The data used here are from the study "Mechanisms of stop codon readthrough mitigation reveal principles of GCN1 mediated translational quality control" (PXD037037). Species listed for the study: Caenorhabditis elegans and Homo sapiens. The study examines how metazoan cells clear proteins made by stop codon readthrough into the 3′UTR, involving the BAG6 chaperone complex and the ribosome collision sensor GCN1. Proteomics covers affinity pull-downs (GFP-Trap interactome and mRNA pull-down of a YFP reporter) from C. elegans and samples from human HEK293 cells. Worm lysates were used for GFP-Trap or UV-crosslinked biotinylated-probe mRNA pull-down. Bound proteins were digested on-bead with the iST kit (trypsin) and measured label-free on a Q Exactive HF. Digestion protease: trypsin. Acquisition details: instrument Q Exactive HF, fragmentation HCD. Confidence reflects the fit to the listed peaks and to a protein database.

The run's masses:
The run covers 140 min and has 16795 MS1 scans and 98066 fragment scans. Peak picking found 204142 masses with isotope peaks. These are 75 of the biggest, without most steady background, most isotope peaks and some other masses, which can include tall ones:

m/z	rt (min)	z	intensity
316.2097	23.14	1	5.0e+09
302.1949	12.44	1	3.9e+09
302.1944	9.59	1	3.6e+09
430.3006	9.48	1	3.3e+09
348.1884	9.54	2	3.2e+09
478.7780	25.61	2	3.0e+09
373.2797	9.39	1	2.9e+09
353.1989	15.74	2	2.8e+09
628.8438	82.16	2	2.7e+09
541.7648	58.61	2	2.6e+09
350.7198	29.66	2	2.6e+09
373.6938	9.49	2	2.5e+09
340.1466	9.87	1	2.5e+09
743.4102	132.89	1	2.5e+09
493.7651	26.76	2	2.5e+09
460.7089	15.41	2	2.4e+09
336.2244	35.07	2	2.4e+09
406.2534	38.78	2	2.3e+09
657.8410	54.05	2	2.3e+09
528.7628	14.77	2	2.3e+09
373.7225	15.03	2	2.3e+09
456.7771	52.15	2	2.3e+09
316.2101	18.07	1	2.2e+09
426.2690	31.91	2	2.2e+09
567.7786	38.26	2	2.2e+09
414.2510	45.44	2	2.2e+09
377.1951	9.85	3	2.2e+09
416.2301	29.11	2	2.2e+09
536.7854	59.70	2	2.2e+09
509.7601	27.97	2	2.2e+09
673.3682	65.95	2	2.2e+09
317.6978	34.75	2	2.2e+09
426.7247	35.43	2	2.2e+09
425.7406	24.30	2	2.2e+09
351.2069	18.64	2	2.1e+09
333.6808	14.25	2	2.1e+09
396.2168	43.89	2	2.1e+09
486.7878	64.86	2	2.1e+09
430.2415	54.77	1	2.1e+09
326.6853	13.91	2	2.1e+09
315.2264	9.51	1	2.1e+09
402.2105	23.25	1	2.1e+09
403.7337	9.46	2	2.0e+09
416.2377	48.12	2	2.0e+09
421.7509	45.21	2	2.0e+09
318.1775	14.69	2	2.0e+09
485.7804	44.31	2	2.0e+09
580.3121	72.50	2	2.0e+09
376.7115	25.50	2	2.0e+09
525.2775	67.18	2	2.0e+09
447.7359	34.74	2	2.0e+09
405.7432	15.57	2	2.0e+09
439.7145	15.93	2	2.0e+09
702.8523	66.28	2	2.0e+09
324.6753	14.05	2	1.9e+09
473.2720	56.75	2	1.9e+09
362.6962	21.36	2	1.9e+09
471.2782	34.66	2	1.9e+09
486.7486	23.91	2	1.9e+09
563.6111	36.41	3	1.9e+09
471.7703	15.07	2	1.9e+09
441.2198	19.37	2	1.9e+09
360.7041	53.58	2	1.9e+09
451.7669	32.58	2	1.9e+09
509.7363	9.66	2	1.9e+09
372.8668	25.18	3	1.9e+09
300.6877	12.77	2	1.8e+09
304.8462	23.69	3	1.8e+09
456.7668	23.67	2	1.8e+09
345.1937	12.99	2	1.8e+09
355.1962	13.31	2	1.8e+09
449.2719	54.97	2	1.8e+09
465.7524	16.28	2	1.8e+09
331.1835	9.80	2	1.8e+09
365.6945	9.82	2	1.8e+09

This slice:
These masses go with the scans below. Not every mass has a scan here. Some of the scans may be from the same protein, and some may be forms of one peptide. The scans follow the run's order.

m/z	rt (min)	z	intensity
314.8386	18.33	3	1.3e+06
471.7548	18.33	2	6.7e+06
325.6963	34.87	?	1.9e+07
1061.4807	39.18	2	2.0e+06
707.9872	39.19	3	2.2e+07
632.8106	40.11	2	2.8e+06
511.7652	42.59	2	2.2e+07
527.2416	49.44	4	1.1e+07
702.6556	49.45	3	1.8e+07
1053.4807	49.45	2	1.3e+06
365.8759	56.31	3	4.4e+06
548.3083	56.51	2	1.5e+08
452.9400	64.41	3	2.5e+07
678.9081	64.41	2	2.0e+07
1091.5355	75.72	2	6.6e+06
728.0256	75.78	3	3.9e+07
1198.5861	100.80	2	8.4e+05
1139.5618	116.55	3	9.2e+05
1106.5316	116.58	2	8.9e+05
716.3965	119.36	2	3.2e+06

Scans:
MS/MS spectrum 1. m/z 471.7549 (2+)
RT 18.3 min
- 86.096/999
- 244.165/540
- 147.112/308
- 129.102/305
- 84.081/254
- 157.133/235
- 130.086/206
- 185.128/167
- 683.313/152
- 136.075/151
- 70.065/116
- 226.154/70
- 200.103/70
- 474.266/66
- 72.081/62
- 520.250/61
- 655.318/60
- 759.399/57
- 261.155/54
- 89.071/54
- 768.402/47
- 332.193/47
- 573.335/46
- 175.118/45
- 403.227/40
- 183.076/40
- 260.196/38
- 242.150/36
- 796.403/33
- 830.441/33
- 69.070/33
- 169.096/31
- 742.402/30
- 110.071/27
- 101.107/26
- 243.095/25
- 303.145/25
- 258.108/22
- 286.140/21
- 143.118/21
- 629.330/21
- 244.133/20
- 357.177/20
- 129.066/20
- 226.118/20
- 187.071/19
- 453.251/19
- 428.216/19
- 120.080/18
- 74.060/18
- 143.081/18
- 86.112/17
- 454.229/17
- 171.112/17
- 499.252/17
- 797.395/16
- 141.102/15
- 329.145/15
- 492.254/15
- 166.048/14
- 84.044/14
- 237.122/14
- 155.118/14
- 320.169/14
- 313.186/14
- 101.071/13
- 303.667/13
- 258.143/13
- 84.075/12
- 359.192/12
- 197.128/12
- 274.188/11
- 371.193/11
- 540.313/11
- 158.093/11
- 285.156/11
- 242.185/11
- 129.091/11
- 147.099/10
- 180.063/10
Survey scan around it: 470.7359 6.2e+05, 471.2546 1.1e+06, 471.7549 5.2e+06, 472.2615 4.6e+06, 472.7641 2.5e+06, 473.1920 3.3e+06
Sequence: YREAYLK, 0.85
Marked peaks:
imm(E-H2O): 84.04
imm(K-NH3): 84.08
imm(L/I): 86.10
imm(K): 101.11
y1-H2O: 129.10
y1-NH3: 130.09
imm(Y): 136.08
y1: 147.11
y2-H2O: 242.19
y2: 260.20
b2-NH3: 303.15
b2: 320.17
a4: 492.25
b4: 520.25
a5: 655.32
b5: 683.31
a6: 768.40
b6: 796.40

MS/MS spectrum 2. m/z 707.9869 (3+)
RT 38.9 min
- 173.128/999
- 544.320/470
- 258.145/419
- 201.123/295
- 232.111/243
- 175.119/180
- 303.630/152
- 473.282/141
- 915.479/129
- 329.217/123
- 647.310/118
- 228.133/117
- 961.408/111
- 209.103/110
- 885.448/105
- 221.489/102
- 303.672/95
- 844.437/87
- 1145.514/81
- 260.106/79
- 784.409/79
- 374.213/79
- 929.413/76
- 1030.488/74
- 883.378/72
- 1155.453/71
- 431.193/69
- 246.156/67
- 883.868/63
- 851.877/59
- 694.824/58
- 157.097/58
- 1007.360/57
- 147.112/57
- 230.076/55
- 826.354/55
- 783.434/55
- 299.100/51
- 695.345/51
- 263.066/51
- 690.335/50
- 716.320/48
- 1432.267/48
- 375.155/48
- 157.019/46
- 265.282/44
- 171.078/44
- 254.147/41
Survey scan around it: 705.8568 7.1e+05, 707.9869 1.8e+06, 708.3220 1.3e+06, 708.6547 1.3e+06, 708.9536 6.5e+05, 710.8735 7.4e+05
Sequence: SLGVDM[Oxidation]DDKDDAHYAVQAR, 0.99
Marked peaks:
int(GV): 157.10
a2: 173.13
y1: 175.12
b2: 201.12
int(AH): 209.10
int(VQ): 228.13
y2: 246.16
b3: 258.15
y3: 374.21
y4: 473.28
y5: 544.32
y12++: 694.82
y7: 844.44
y15++: 883.38
y8: 915.48
y17-CH4SO++: 929.41
y17++: 961.41
y9: 1030.49
y10: 1145.51

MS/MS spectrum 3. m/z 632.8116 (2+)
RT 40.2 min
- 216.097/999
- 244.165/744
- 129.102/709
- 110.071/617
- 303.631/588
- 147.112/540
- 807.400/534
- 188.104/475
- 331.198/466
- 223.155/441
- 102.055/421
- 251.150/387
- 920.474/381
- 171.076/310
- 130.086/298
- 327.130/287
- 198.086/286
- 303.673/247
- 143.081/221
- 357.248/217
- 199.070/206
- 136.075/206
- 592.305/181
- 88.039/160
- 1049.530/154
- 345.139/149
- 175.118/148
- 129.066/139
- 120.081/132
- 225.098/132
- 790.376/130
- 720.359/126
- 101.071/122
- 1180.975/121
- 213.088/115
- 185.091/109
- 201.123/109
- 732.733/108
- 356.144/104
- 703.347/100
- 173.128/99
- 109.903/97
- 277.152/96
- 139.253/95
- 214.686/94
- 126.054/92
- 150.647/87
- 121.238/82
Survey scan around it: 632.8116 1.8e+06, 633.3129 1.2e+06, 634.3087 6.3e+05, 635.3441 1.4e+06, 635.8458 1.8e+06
Sequence: NTELSQNFSPK, 0.99
Marked peaks:
imm(Q): 101.07
imm(E): 102.06
imm(F): 120.08
y1-H2O: 129.10
y1-NH3: 130.09
y1: 147.11
int(LS-CO): 173.13
int(SP): 185.09
a2: 188.10
b2-H2O: 198.09
b2-NH3: 199.07
int(LS): 201.12
b2: 216.10
y2: 244.17
b3-H2O: 327.13
y3: 331.20
b3: 345.14
y5: 592.31
y6-NH3: 703.35
y6: 720.36
y7-NH3: 790.38
y7: 807.40
y8: 920.47
y9: 1049.53

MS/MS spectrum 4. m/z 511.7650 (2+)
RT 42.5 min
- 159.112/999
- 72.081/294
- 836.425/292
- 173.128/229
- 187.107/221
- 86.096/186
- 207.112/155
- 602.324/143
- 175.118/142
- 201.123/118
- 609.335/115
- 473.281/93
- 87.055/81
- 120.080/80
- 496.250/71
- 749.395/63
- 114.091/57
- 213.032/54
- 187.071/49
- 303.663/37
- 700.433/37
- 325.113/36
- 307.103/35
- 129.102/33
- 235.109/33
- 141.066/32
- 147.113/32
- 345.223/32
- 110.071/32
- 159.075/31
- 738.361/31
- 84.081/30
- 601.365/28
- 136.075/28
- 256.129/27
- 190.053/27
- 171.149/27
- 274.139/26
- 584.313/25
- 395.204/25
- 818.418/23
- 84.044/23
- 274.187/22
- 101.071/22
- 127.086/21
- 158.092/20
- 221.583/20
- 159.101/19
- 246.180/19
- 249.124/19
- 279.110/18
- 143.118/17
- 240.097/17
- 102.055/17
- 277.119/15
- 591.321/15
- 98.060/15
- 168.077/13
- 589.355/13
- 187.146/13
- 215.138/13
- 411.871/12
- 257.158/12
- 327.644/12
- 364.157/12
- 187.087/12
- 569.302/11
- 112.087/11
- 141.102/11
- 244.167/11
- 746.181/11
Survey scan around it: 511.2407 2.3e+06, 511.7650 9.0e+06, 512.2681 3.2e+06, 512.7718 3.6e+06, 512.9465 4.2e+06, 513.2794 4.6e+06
Sequence: SVSFEQAVR, 0.99
Marked peaks:
imm(V): 72.08
imm(E-H2O): 84.04
imm(Q): 101.07
imm(E): 102.06
imm(R-NH3): 112.09
imm(F): 120.08
y1-NH3: 158.09
a2: 159.11
y1: 175.12
b2: 187.11
int(SF-CO): 207.11
int(SF): 235.11
int(FE-CO): 249.12
b3-H2O: 256.13
y2-NH3: 257.16
b3: 274.14
y2: 274.19
int(FE): 277.12
y3: 345.22
y4: 473.28
y5-H2O: 584.31
y5: 602.32
y6: 749.40
y7-H2O: 818.42
y7: 836.43

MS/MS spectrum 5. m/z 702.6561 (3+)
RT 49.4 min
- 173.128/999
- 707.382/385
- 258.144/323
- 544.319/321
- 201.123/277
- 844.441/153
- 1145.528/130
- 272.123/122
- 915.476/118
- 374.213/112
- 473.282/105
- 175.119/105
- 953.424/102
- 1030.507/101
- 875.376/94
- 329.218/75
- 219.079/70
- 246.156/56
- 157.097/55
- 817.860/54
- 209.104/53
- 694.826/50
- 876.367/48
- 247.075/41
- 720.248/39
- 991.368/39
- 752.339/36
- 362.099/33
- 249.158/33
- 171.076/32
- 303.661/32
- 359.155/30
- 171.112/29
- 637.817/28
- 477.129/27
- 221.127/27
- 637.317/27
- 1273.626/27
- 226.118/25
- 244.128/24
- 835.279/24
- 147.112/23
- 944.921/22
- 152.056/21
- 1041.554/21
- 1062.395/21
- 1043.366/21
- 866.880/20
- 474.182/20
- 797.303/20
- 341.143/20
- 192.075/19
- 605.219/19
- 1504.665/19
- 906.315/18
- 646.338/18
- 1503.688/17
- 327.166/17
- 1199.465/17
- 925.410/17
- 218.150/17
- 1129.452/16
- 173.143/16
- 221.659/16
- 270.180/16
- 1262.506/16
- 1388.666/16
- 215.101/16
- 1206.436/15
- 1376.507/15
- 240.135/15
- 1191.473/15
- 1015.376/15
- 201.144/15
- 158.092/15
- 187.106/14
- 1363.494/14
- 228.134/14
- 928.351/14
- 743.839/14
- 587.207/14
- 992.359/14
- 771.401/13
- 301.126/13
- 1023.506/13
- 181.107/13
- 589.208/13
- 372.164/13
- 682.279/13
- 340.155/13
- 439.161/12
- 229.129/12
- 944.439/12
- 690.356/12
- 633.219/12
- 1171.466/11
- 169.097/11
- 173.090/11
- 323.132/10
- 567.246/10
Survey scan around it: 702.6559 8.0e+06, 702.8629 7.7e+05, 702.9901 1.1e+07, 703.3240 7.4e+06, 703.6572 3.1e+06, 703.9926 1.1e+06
Against scan 2, the neutral mass is about 15.99 Da lighter. Shared peaks include that scan's y3, y4, y5, y7, y8, y9, y10 and y12++. Moved by the same mass, divided by the ion's charge: that scan's y15++ to 875.38, y17++ to 953.42.
Sequence: SLGVDMDDKDDAHYAVQAR, 0.99
Marked peaks:
int(GV): 157.10
y1-NH3: 158.09
int(LG): 171.11
a2: 173.13
y1: 175.12
int(AH-CO): 181.11
int(VD-CO): 187.11
b2: 201.12
int(AH): 209.10
int(VD): 215.10
int(DM-CO): 219.08
int(VQ): 228.13
y2-NH3: 229.13
b3-H2O: 240.14
int(DK): 244.13
y2: 246.16
int(DM): 247.08
b3: 258.14
int(LGV): 270.18
int(GVD): 272.12
int(DDK): 359.16
int(DMD): 362.10
int(AHY): 372.16
y3: 374.21
y4: 473.28
int(DDKD): 474.18
int(DMDD): 477.13
y5: 544.32
y11++: 637.32
y11++ isotope: 637.82
y6-NH3: 690.36
y12++: 694.83
y6: 707.38
y13-NH3++: 743.84
y13++: 752.34
y14++: 817.86
y7: 844.44
b16++: 866.88
y15++: 875.38
y8: 915.48
y17-NH3++: 944.92
y17++: 953.42
y9: 1030.51
y10: 1145.53
b11: 1191.47
b12: 1262.51
y11: 1273.63
y12: 1388.67
y13: 1503.69

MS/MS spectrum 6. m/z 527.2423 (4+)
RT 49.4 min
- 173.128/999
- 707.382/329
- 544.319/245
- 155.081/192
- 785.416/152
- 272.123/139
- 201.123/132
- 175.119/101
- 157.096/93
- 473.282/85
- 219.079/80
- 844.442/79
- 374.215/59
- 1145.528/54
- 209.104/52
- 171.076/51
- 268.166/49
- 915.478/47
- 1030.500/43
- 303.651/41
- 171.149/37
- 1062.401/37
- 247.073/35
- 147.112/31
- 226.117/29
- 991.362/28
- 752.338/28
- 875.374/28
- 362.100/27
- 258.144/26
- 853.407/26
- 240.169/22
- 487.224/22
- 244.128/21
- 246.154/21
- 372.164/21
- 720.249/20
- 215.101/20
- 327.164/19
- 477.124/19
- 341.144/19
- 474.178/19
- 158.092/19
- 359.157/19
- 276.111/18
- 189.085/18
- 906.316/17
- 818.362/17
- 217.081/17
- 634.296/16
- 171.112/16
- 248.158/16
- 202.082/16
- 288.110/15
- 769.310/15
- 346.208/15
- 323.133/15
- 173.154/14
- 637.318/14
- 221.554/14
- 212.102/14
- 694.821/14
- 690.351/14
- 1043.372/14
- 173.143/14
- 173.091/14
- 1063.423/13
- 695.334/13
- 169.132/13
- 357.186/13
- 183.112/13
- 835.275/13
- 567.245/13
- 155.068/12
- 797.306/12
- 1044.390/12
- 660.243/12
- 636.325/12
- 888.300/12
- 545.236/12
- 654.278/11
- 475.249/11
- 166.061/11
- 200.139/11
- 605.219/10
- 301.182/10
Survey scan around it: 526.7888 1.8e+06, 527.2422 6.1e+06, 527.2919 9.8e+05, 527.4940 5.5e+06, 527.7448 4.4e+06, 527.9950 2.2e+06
Same neutral mass as scan 5, at another charge and at about the same time. The peaks in common include that scan's y7, y8, y9, y10, y11++, y12++, y13++ and y15++.
Sequence: SLGVDMDDKDDAHYAVQAR, 0.99
Marked peaks:
int(GV): 157.10
y1-NH3: 158.09
int(LG): 171.11
a2: 173.13
y1: 175.12
b2-H2O: 183.11
b2: 201.12
int(AH): 209.10
int(VD): 215.10
int(DM-CO): 219.08
int(DK): 244.13
y2: 246.15
int(DM): 247.07
b3: 258.14
int(GVD): 272.12
y3-NH3: 357.19
int(DDK): 359.16
int(DMD): 362.10
int(AHY): 372.16
y3: 374.22
y4: 473.28
int(DMDD): 477.12
y5: 544.32
b15+++: 545.24
y11++: 637.32
y6-NH3: 690.35
y12++: 694.82
y6: 707.38
y13++: 752.34
y7: 844.44
y15++: 875.37
y8: 915.48
y9: 1030.50
y10: 1145.53

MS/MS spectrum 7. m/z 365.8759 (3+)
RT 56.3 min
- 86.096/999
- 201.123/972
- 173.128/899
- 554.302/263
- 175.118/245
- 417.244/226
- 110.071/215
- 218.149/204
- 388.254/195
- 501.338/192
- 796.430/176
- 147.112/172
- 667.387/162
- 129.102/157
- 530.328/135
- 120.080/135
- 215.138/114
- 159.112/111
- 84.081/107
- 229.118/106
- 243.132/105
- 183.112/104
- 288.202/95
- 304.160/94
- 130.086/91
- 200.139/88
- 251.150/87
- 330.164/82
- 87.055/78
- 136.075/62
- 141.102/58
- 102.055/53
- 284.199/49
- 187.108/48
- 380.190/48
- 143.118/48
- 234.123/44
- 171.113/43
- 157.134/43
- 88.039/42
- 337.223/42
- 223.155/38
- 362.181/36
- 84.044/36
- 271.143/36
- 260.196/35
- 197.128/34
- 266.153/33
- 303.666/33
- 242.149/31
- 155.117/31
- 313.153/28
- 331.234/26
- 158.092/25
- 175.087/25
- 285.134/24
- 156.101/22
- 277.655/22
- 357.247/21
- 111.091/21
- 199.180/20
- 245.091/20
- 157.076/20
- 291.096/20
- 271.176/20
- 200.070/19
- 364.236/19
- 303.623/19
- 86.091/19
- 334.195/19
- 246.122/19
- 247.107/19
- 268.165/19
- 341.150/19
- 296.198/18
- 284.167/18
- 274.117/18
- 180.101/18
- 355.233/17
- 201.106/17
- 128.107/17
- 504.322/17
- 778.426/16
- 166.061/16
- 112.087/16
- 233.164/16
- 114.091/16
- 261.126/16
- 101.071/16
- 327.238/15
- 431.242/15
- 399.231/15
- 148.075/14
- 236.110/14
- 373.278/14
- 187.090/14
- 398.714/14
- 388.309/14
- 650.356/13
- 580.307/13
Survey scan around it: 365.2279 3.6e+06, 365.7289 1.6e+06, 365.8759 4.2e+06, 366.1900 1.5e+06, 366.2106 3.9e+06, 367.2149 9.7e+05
Sequence: VSLELHIER, 0.99
Marked peaks:
imm(E-H2O): 84.04
imm(L/I): 86.10
imm(E): 102.06
imm(H): 110.07
imm(R-NH3): 112.09
y1-NH3: 158.09
a2: 159.11
y1: 175.12
b2: 187.11
y4++: 277.66
y2: 304.16
int(SLE): 330.16
y5++: 334.20
int(ELH-H2O): 362.18
int(LHI): 364.24
int(ELH): 380.19
y6++: 398.71
y3-H2O: 399.23
y3: 417.24
y4: 554.30
y5-NH3: 650.36
y5: 667.39
y6: 796.43

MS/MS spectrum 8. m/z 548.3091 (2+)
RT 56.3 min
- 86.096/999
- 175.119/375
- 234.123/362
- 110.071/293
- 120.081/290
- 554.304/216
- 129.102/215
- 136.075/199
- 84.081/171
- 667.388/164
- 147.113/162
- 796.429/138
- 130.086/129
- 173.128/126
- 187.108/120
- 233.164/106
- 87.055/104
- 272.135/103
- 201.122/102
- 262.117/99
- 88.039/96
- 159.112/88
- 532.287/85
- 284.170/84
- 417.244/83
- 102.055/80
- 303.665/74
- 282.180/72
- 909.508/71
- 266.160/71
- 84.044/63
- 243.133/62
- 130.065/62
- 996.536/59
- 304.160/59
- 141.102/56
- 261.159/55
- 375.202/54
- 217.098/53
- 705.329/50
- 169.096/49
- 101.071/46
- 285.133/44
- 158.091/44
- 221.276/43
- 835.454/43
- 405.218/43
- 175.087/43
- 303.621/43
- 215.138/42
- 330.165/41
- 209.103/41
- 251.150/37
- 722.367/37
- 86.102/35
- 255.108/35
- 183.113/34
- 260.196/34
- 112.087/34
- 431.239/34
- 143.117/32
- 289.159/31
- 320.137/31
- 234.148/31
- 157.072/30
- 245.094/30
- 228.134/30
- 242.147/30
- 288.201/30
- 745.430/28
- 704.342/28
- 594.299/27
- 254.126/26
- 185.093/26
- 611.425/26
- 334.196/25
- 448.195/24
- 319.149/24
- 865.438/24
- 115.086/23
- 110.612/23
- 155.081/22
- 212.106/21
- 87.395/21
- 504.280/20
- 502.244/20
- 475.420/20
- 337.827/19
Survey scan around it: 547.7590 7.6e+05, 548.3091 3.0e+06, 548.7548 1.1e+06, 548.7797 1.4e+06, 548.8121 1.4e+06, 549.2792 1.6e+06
Same neutral mass as scan 7, at another charge and at about the same time. The peaks in common include that scan's b2, y1, y2, y3, y4, y5, y5++ and y6.
Sequence: VSLELHIER, 0.99
Marked peaks:
imm(E-H2O): 84.04
imm(L/I): 86.10
imm(E): 102.06
imm(H): 110.07
imm(R-NH3): 112.09
y1-NH3: 158.09
a2: 159.11
b2-H2O: 169.10
y1: 175.12
b2: 187.11
b3-H2O: 282.18
y2: 304.16
int(SLE): 330.17
y5++: 334.20
y3: 417.24
y4: 554.30
y5: 667.39
y6: 796.43
y7: 909.51
y8: 996.54

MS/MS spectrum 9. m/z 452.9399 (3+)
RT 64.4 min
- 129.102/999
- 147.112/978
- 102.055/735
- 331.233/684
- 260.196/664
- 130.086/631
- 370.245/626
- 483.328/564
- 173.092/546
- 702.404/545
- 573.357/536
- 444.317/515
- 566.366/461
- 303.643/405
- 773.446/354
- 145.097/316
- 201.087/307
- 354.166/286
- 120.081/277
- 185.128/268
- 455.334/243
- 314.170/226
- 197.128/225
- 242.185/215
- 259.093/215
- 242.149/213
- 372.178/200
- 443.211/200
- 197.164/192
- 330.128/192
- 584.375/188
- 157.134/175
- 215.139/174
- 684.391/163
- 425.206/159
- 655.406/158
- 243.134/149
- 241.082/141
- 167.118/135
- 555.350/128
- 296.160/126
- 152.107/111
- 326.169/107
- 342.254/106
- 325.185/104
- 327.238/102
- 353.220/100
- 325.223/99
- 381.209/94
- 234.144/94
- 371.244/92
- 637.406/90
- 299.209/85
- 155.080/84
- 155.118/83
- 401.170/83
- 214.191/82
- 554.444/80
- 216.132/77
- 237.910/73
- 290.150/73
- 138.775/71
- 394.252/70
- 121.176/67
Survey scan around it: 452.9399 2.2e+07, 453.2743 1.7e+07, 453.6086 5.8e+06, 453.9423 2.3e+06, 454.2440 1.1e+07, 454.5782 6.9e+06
Sequence: KLGALTAEEIALK, 0.99
Marked peaks:
imm(E): 102.06
y1-H2O: 129.10
y1-NH3: 130.09
int(TA-CO): 145.10
y1: 147.11
int(TA-H2O): 155.08
int(AL-CO): 157.13
int(TA): 173.09
int(AL): 185.13
int(LT-H2O): 197.13
int(AE): 201.09
a2: 214.19
int(LT): 215.14
int(EE-H2O): 241.08
int(LGA): 242.15
b2: 242.19
int(EI): 243.13
int(EE): 259.09
y2: 260.20
int(EIA-H2O): 296.16
b3: 299.21
int(EIA): 314.17
int(AEE): 330.13
y3: 331.23
b4-NH3: 353.22
int(EEI-H2O): 354.17
b4: 370.25
int(EEI): 372.18
int(AEEI): 443.21
y4: 444.32
a5: 455.33
b5: 483.33
y5-H2O: 555.35
b6-H2O: 566.37
y5: 573.36
b6: 584.38
b7-H2O: 637.41
b7: 655.41
y6-H2O: 684.39
y6: 702.40
y7: 773.45

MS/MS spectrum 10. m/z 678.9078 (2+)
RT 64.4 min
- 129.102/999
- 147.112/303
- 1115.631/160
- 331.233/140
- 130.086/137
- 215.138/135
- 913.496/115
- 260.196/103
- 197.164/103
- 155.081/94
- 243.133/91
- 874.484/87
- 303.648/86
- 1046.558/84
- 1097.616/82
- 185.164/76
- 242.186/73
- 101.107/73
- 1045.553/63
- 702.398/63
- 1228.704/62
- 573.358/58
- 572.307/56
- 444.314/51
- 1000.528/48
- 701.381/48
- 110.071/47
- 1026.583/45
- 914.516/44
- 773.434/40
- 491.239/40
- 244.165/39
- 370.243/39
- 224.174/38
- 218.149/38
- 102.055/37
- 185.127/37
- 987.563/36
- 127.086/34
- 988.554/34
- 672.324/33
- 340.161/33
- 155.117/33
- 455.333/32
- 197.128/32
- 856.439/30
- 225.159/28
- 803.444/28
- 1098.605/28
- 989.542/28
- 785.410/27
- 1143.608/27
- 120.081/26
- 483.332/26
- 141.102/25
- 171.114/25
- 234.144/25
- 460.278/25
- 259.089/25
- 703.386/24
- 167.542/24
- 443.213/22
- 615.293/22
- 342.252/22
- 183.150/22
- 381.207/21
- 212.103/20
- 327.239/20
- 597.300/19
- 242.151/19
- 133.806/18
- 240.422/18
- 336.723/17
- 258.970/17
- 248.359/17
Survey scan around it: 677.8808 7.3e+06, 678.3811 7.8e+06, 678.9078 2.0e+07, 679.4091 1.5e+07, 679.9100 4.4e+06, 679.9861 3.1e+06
The same neutral mass as scan 9, in a different charge state and at about the same time. Recurring here: scan 9's b5, y1, y2, y3, y4, y5, y6 and y7.
Sequence: KLGALTAEEIALK, 0.99
Marked peaks:
a1: 101.11
imm(E): 102.06
y1-H2O: 129.10
y1-NH3: 130.09
y1: 147.11
b2-H2O: 224.17
b2-NH3: 225.16
int(LGA): 242.15
b2: 242.19
y2: 260.20
y3: 331.23
a4: 342.25
b4: 370.24
int(AEEI): 443.21
y4: 444.31
a5: 455.33
b5: 483.33
y5: 573.36
y6: 702.40
y7: 773.43
y8: 874.48
b9: 913.50
y9: 987.56
b10: 1026.58
b11: 1097.62
y11-NH3: 1098.61
y11: 1115.63
y12: 1228.70

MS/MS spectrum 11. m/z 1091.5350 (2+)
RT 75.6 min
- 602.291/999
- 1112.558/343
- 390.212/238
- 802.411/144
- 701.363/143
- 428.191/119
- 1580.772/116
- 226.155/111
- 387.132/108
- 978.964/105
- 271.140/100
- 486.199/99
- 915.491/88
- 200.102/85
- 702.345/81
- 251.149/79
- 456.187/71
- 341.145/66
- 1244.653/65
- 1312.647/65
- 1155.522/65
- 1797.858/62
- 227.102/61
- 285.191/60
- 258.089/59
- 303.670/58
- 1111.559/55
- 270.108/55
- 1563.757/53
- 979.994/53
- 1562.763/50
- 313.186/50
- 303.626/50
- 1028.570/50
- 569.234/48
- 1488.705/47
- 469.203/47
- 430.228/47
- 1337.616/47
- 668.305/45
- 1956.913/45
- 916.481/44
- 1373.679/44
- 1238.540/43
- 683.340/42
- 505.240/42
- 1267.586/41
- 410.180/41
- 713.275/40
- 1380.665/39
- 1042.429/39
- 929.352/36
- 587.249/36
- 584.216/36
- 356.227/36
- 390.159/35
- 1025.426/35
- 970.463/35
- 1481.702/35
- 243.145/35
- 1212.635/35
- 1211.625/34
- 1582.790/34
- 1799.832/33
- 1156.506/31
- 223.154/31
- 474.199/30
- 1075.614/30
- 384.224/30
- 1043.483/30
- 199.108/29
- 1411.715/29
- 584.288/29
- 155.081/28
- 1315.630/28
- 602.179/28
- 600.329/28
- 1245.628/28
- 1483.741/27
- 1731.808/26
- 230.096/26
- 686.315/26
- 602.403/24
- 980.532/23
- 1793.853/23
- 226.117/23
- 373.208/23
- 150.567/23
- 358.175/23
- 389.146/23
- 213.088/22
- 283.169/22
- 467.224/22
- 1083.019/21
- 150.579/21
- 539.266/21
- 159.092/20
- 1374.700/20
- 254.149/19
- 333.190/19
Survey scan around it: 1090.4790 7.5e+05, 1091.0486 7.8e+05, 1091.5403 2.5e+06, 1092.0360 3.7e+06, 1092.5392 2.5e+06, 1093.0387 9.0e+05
Sequence: PKPENQDESELLTVPDGWK, 0.99
Marked peaks:
imm(W): 159.09
int(PE-CO): 199.11
int(PD): 213.09
b2: 226.16
int(PE): 227.10
int(PDG): 270.11
y2: 333.19
int(PEN): 341.15
y3: 390.21
int(PDGW): 456.19
int(PENQ): 469.20
y4: 505.24
b10-NH3++: 569.23
y5-H2O: 584.29
y5: 602.29
y6-H2O: 683.34
y6: 701.36
int(PENQDE): 713.28
y7: 802.41
y8: 915.49
y17-NH3++: 970.46
y17++: 978.96
y9: 1028.57
precursor-NH3++: 1083.02
y11: 1244.65
b11: 1267.59
y12: 1373.68
b12: 1380.67
b13: 1481.70
y13: 1488.71
b14-H2O: 1562.76
b14-NH3: 1563.76
b14: 1580.77
y17: 1956.91

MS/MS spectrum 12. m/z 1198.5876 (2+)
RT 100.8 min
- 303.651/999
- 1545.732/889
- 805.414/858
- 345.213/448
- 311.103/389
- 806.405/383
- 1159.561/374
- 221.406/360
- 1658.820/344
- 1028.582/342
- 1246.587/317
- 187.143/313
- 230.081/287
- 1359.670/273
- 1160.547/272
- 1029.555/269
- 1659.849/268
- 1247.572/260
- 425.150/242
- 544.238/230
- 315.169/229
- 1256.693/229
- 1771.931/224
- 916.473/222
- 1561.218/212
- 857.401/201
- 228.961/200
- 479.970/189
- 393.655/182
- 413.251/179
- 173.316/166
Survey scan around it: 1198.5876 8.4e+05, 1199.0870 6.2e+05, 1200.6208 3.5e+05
Sequence: YM[Oxidation]NSLLIGELSPEQPSFEPTK, 0.99
Marked peaks:
b2: 311.10
y3: 345.21
b3: 425.15
y7: 805.41
y10: 1159.56
y11: 1246.59
y12: 1359.67
y14: 1545.73
y15: 1658.82
y16: 1771.93

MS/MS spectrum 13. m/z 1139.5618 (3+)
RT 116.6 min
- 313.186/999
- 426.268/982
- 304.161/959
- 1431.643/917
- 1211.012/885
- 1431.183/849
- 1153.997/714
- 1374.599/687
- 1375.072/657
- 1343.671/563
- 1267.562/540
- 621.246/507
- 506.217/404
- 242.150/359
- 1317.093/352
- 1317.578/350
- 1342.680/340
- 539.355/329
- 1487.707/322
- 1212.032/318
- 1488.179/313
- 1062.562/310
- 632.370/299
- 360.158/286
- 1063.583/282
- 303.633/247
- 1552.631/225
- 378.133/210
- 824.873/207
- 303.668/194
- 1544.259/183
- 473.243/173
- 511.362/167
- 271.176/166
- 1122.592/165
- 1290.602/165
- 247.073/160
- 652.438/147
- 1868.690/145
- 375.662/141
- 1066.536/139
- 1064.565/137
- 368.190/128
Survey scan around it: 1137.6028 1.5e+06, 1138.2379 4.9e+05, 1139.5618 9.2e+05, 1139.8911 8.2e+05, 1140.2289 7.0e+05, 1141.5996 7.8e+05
Sequence: IIHTGEKFYNC[Carbamidomethyl]NEC[Carbamidomethyl]GKALSSHSTLIIHER as its M+2 isotope, 0.40
Marked peaks:
y2: 304.16
b22++: 1267.56
b25++: 1431.18
b26++: 1487.71

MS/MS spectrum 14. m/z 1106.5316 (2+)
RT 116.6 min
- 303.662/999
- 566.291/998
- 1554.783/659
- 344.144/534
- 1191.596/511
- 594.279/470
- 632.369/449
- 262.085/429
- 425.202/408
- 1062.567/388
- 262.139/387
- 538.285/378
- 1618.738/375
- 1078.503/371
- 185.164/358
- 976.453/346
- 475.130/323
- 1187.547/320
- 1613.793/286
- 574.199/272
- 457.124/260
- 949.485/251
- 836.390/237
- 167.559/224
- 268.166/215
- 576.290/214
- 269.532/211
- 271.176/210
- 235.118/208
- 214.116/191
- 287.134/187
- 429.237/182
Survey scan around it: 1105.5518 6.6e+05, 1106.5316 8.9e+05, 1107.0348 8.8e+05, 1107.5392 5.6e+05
Sequence: LDDIHPFYADLM[Oxidation]NILYDK, 0.90
Marked peaks:
y2: 262.14
b3: 344.14
y3: 425.20
y4: 538.29
y13-CH4SO: 1554.78

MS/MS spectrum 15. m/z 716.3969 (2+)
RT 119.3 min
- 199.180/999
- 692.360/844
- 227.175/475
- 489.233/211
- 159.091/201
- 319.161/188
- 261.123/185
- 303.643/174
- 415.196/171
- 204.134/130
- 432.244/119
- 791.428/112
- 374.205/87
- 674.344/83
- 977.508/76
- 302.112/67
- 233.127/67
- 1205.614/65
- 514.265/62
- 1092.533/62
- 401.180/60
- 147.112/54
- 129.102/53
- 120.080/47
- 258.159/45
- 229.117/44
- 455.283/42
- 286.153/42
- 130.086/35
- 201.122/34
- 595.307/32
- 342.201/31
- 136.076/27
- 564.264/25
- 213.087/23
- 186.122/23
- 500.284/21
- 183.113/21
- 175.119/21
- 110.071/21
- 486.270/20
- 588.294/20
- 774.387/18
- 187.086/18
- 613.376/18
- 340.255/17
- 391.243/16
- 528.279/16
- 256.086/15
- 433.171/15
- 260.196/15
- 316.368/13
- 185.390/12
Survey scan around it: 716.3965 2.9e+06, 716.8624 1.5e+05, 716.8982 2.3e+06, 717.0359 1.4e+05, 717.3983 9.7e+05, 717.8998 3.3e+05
Sequence: IIDINKVEMATGK, 0.98
Marked peaks:
y1-H2O: 129.10
y1-NH3: 130.09
y1: 147.11
y2-H2O: 186.12
a2: 199.18
y2: 204.13
b2: 227.18
b3: 342.20
int(EMAT): 433.17
b4: 455.28
y9: 977.51
y11: 1205.61

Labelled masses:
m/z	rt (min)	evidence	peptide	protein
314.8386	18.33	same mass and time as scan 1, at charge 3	YREAYLK	KRR1
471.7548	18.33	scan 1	YREAYLK	KRR1
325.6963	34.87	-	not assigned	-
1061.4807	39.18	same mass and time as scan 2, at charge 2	SLGVDM[Oxidation]DDKDDAHYAVQAR	GTPBP4
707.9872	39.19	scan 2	SLGVDM[Oxidation]DDKDDAHYAVQAR	GTPBP4
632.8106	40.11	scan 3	NTELSQNFSPK	ZNF354A
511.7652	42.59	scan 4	SVSFEQAVR	KRR1
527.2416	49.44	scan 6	SLGVDMDDKDDAHYAVQAR	GTPBP4
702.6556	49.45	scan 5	SLGVDMDDKDDAHYAVQAR	GTPBP4
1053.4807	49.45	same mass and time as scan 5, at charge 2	SLGVDMDDKDDAHYAVQAR	GTPBP4
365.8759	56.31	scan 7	VSLELHIER	NUP85
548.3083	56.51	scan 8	VSLELHIER	NUP85
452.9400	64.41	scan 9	KLGALTAEEIALK	KRR1
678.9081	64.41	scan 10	KLGALTAEEIALK	KRR1
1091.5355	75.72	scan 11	PKPENQDESELLTVPDGWK	KRR1
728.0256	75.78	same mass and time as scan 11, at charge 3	PKPENQDESELLTVPDGWK	KRR1
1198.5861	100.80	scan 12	YM[Oxidation]NSLLIGELSPEQPSFEPTK	FADS1
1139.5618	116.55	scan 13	IIHTGEKFYNC[Carbamidomethyl]NEC[Carbamidomethyl]GKALSSHSTLIIHER as its M+2 isotope (only a guess)	ZNF354A, if the peptide is right
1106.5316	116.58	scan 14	LDDIHPFYADLM[Oxidation]NILYDK	GTPBP4
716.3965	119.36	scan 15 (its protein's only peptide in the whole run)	IIDINKVEMATGK	tin-44 (rests on one peptide)

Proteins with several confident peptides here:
- Scans 1, 4, 9, 10 and 11: 4 peptides of KRR1 small subunit processome component homolog (KRR1, Q13601, Homo sapiens). These scans cover residues 23-41, 67-73, 126-134 and 357-369 of its 381 residues.
- Scans 2, 5, 6 and 14: 2 peptides of GTP-binding protein 4 (GTPBP4, Q9BZE4, Homo sapiens). These scans cover residues 72-89 and 526-544 of its 634 residues.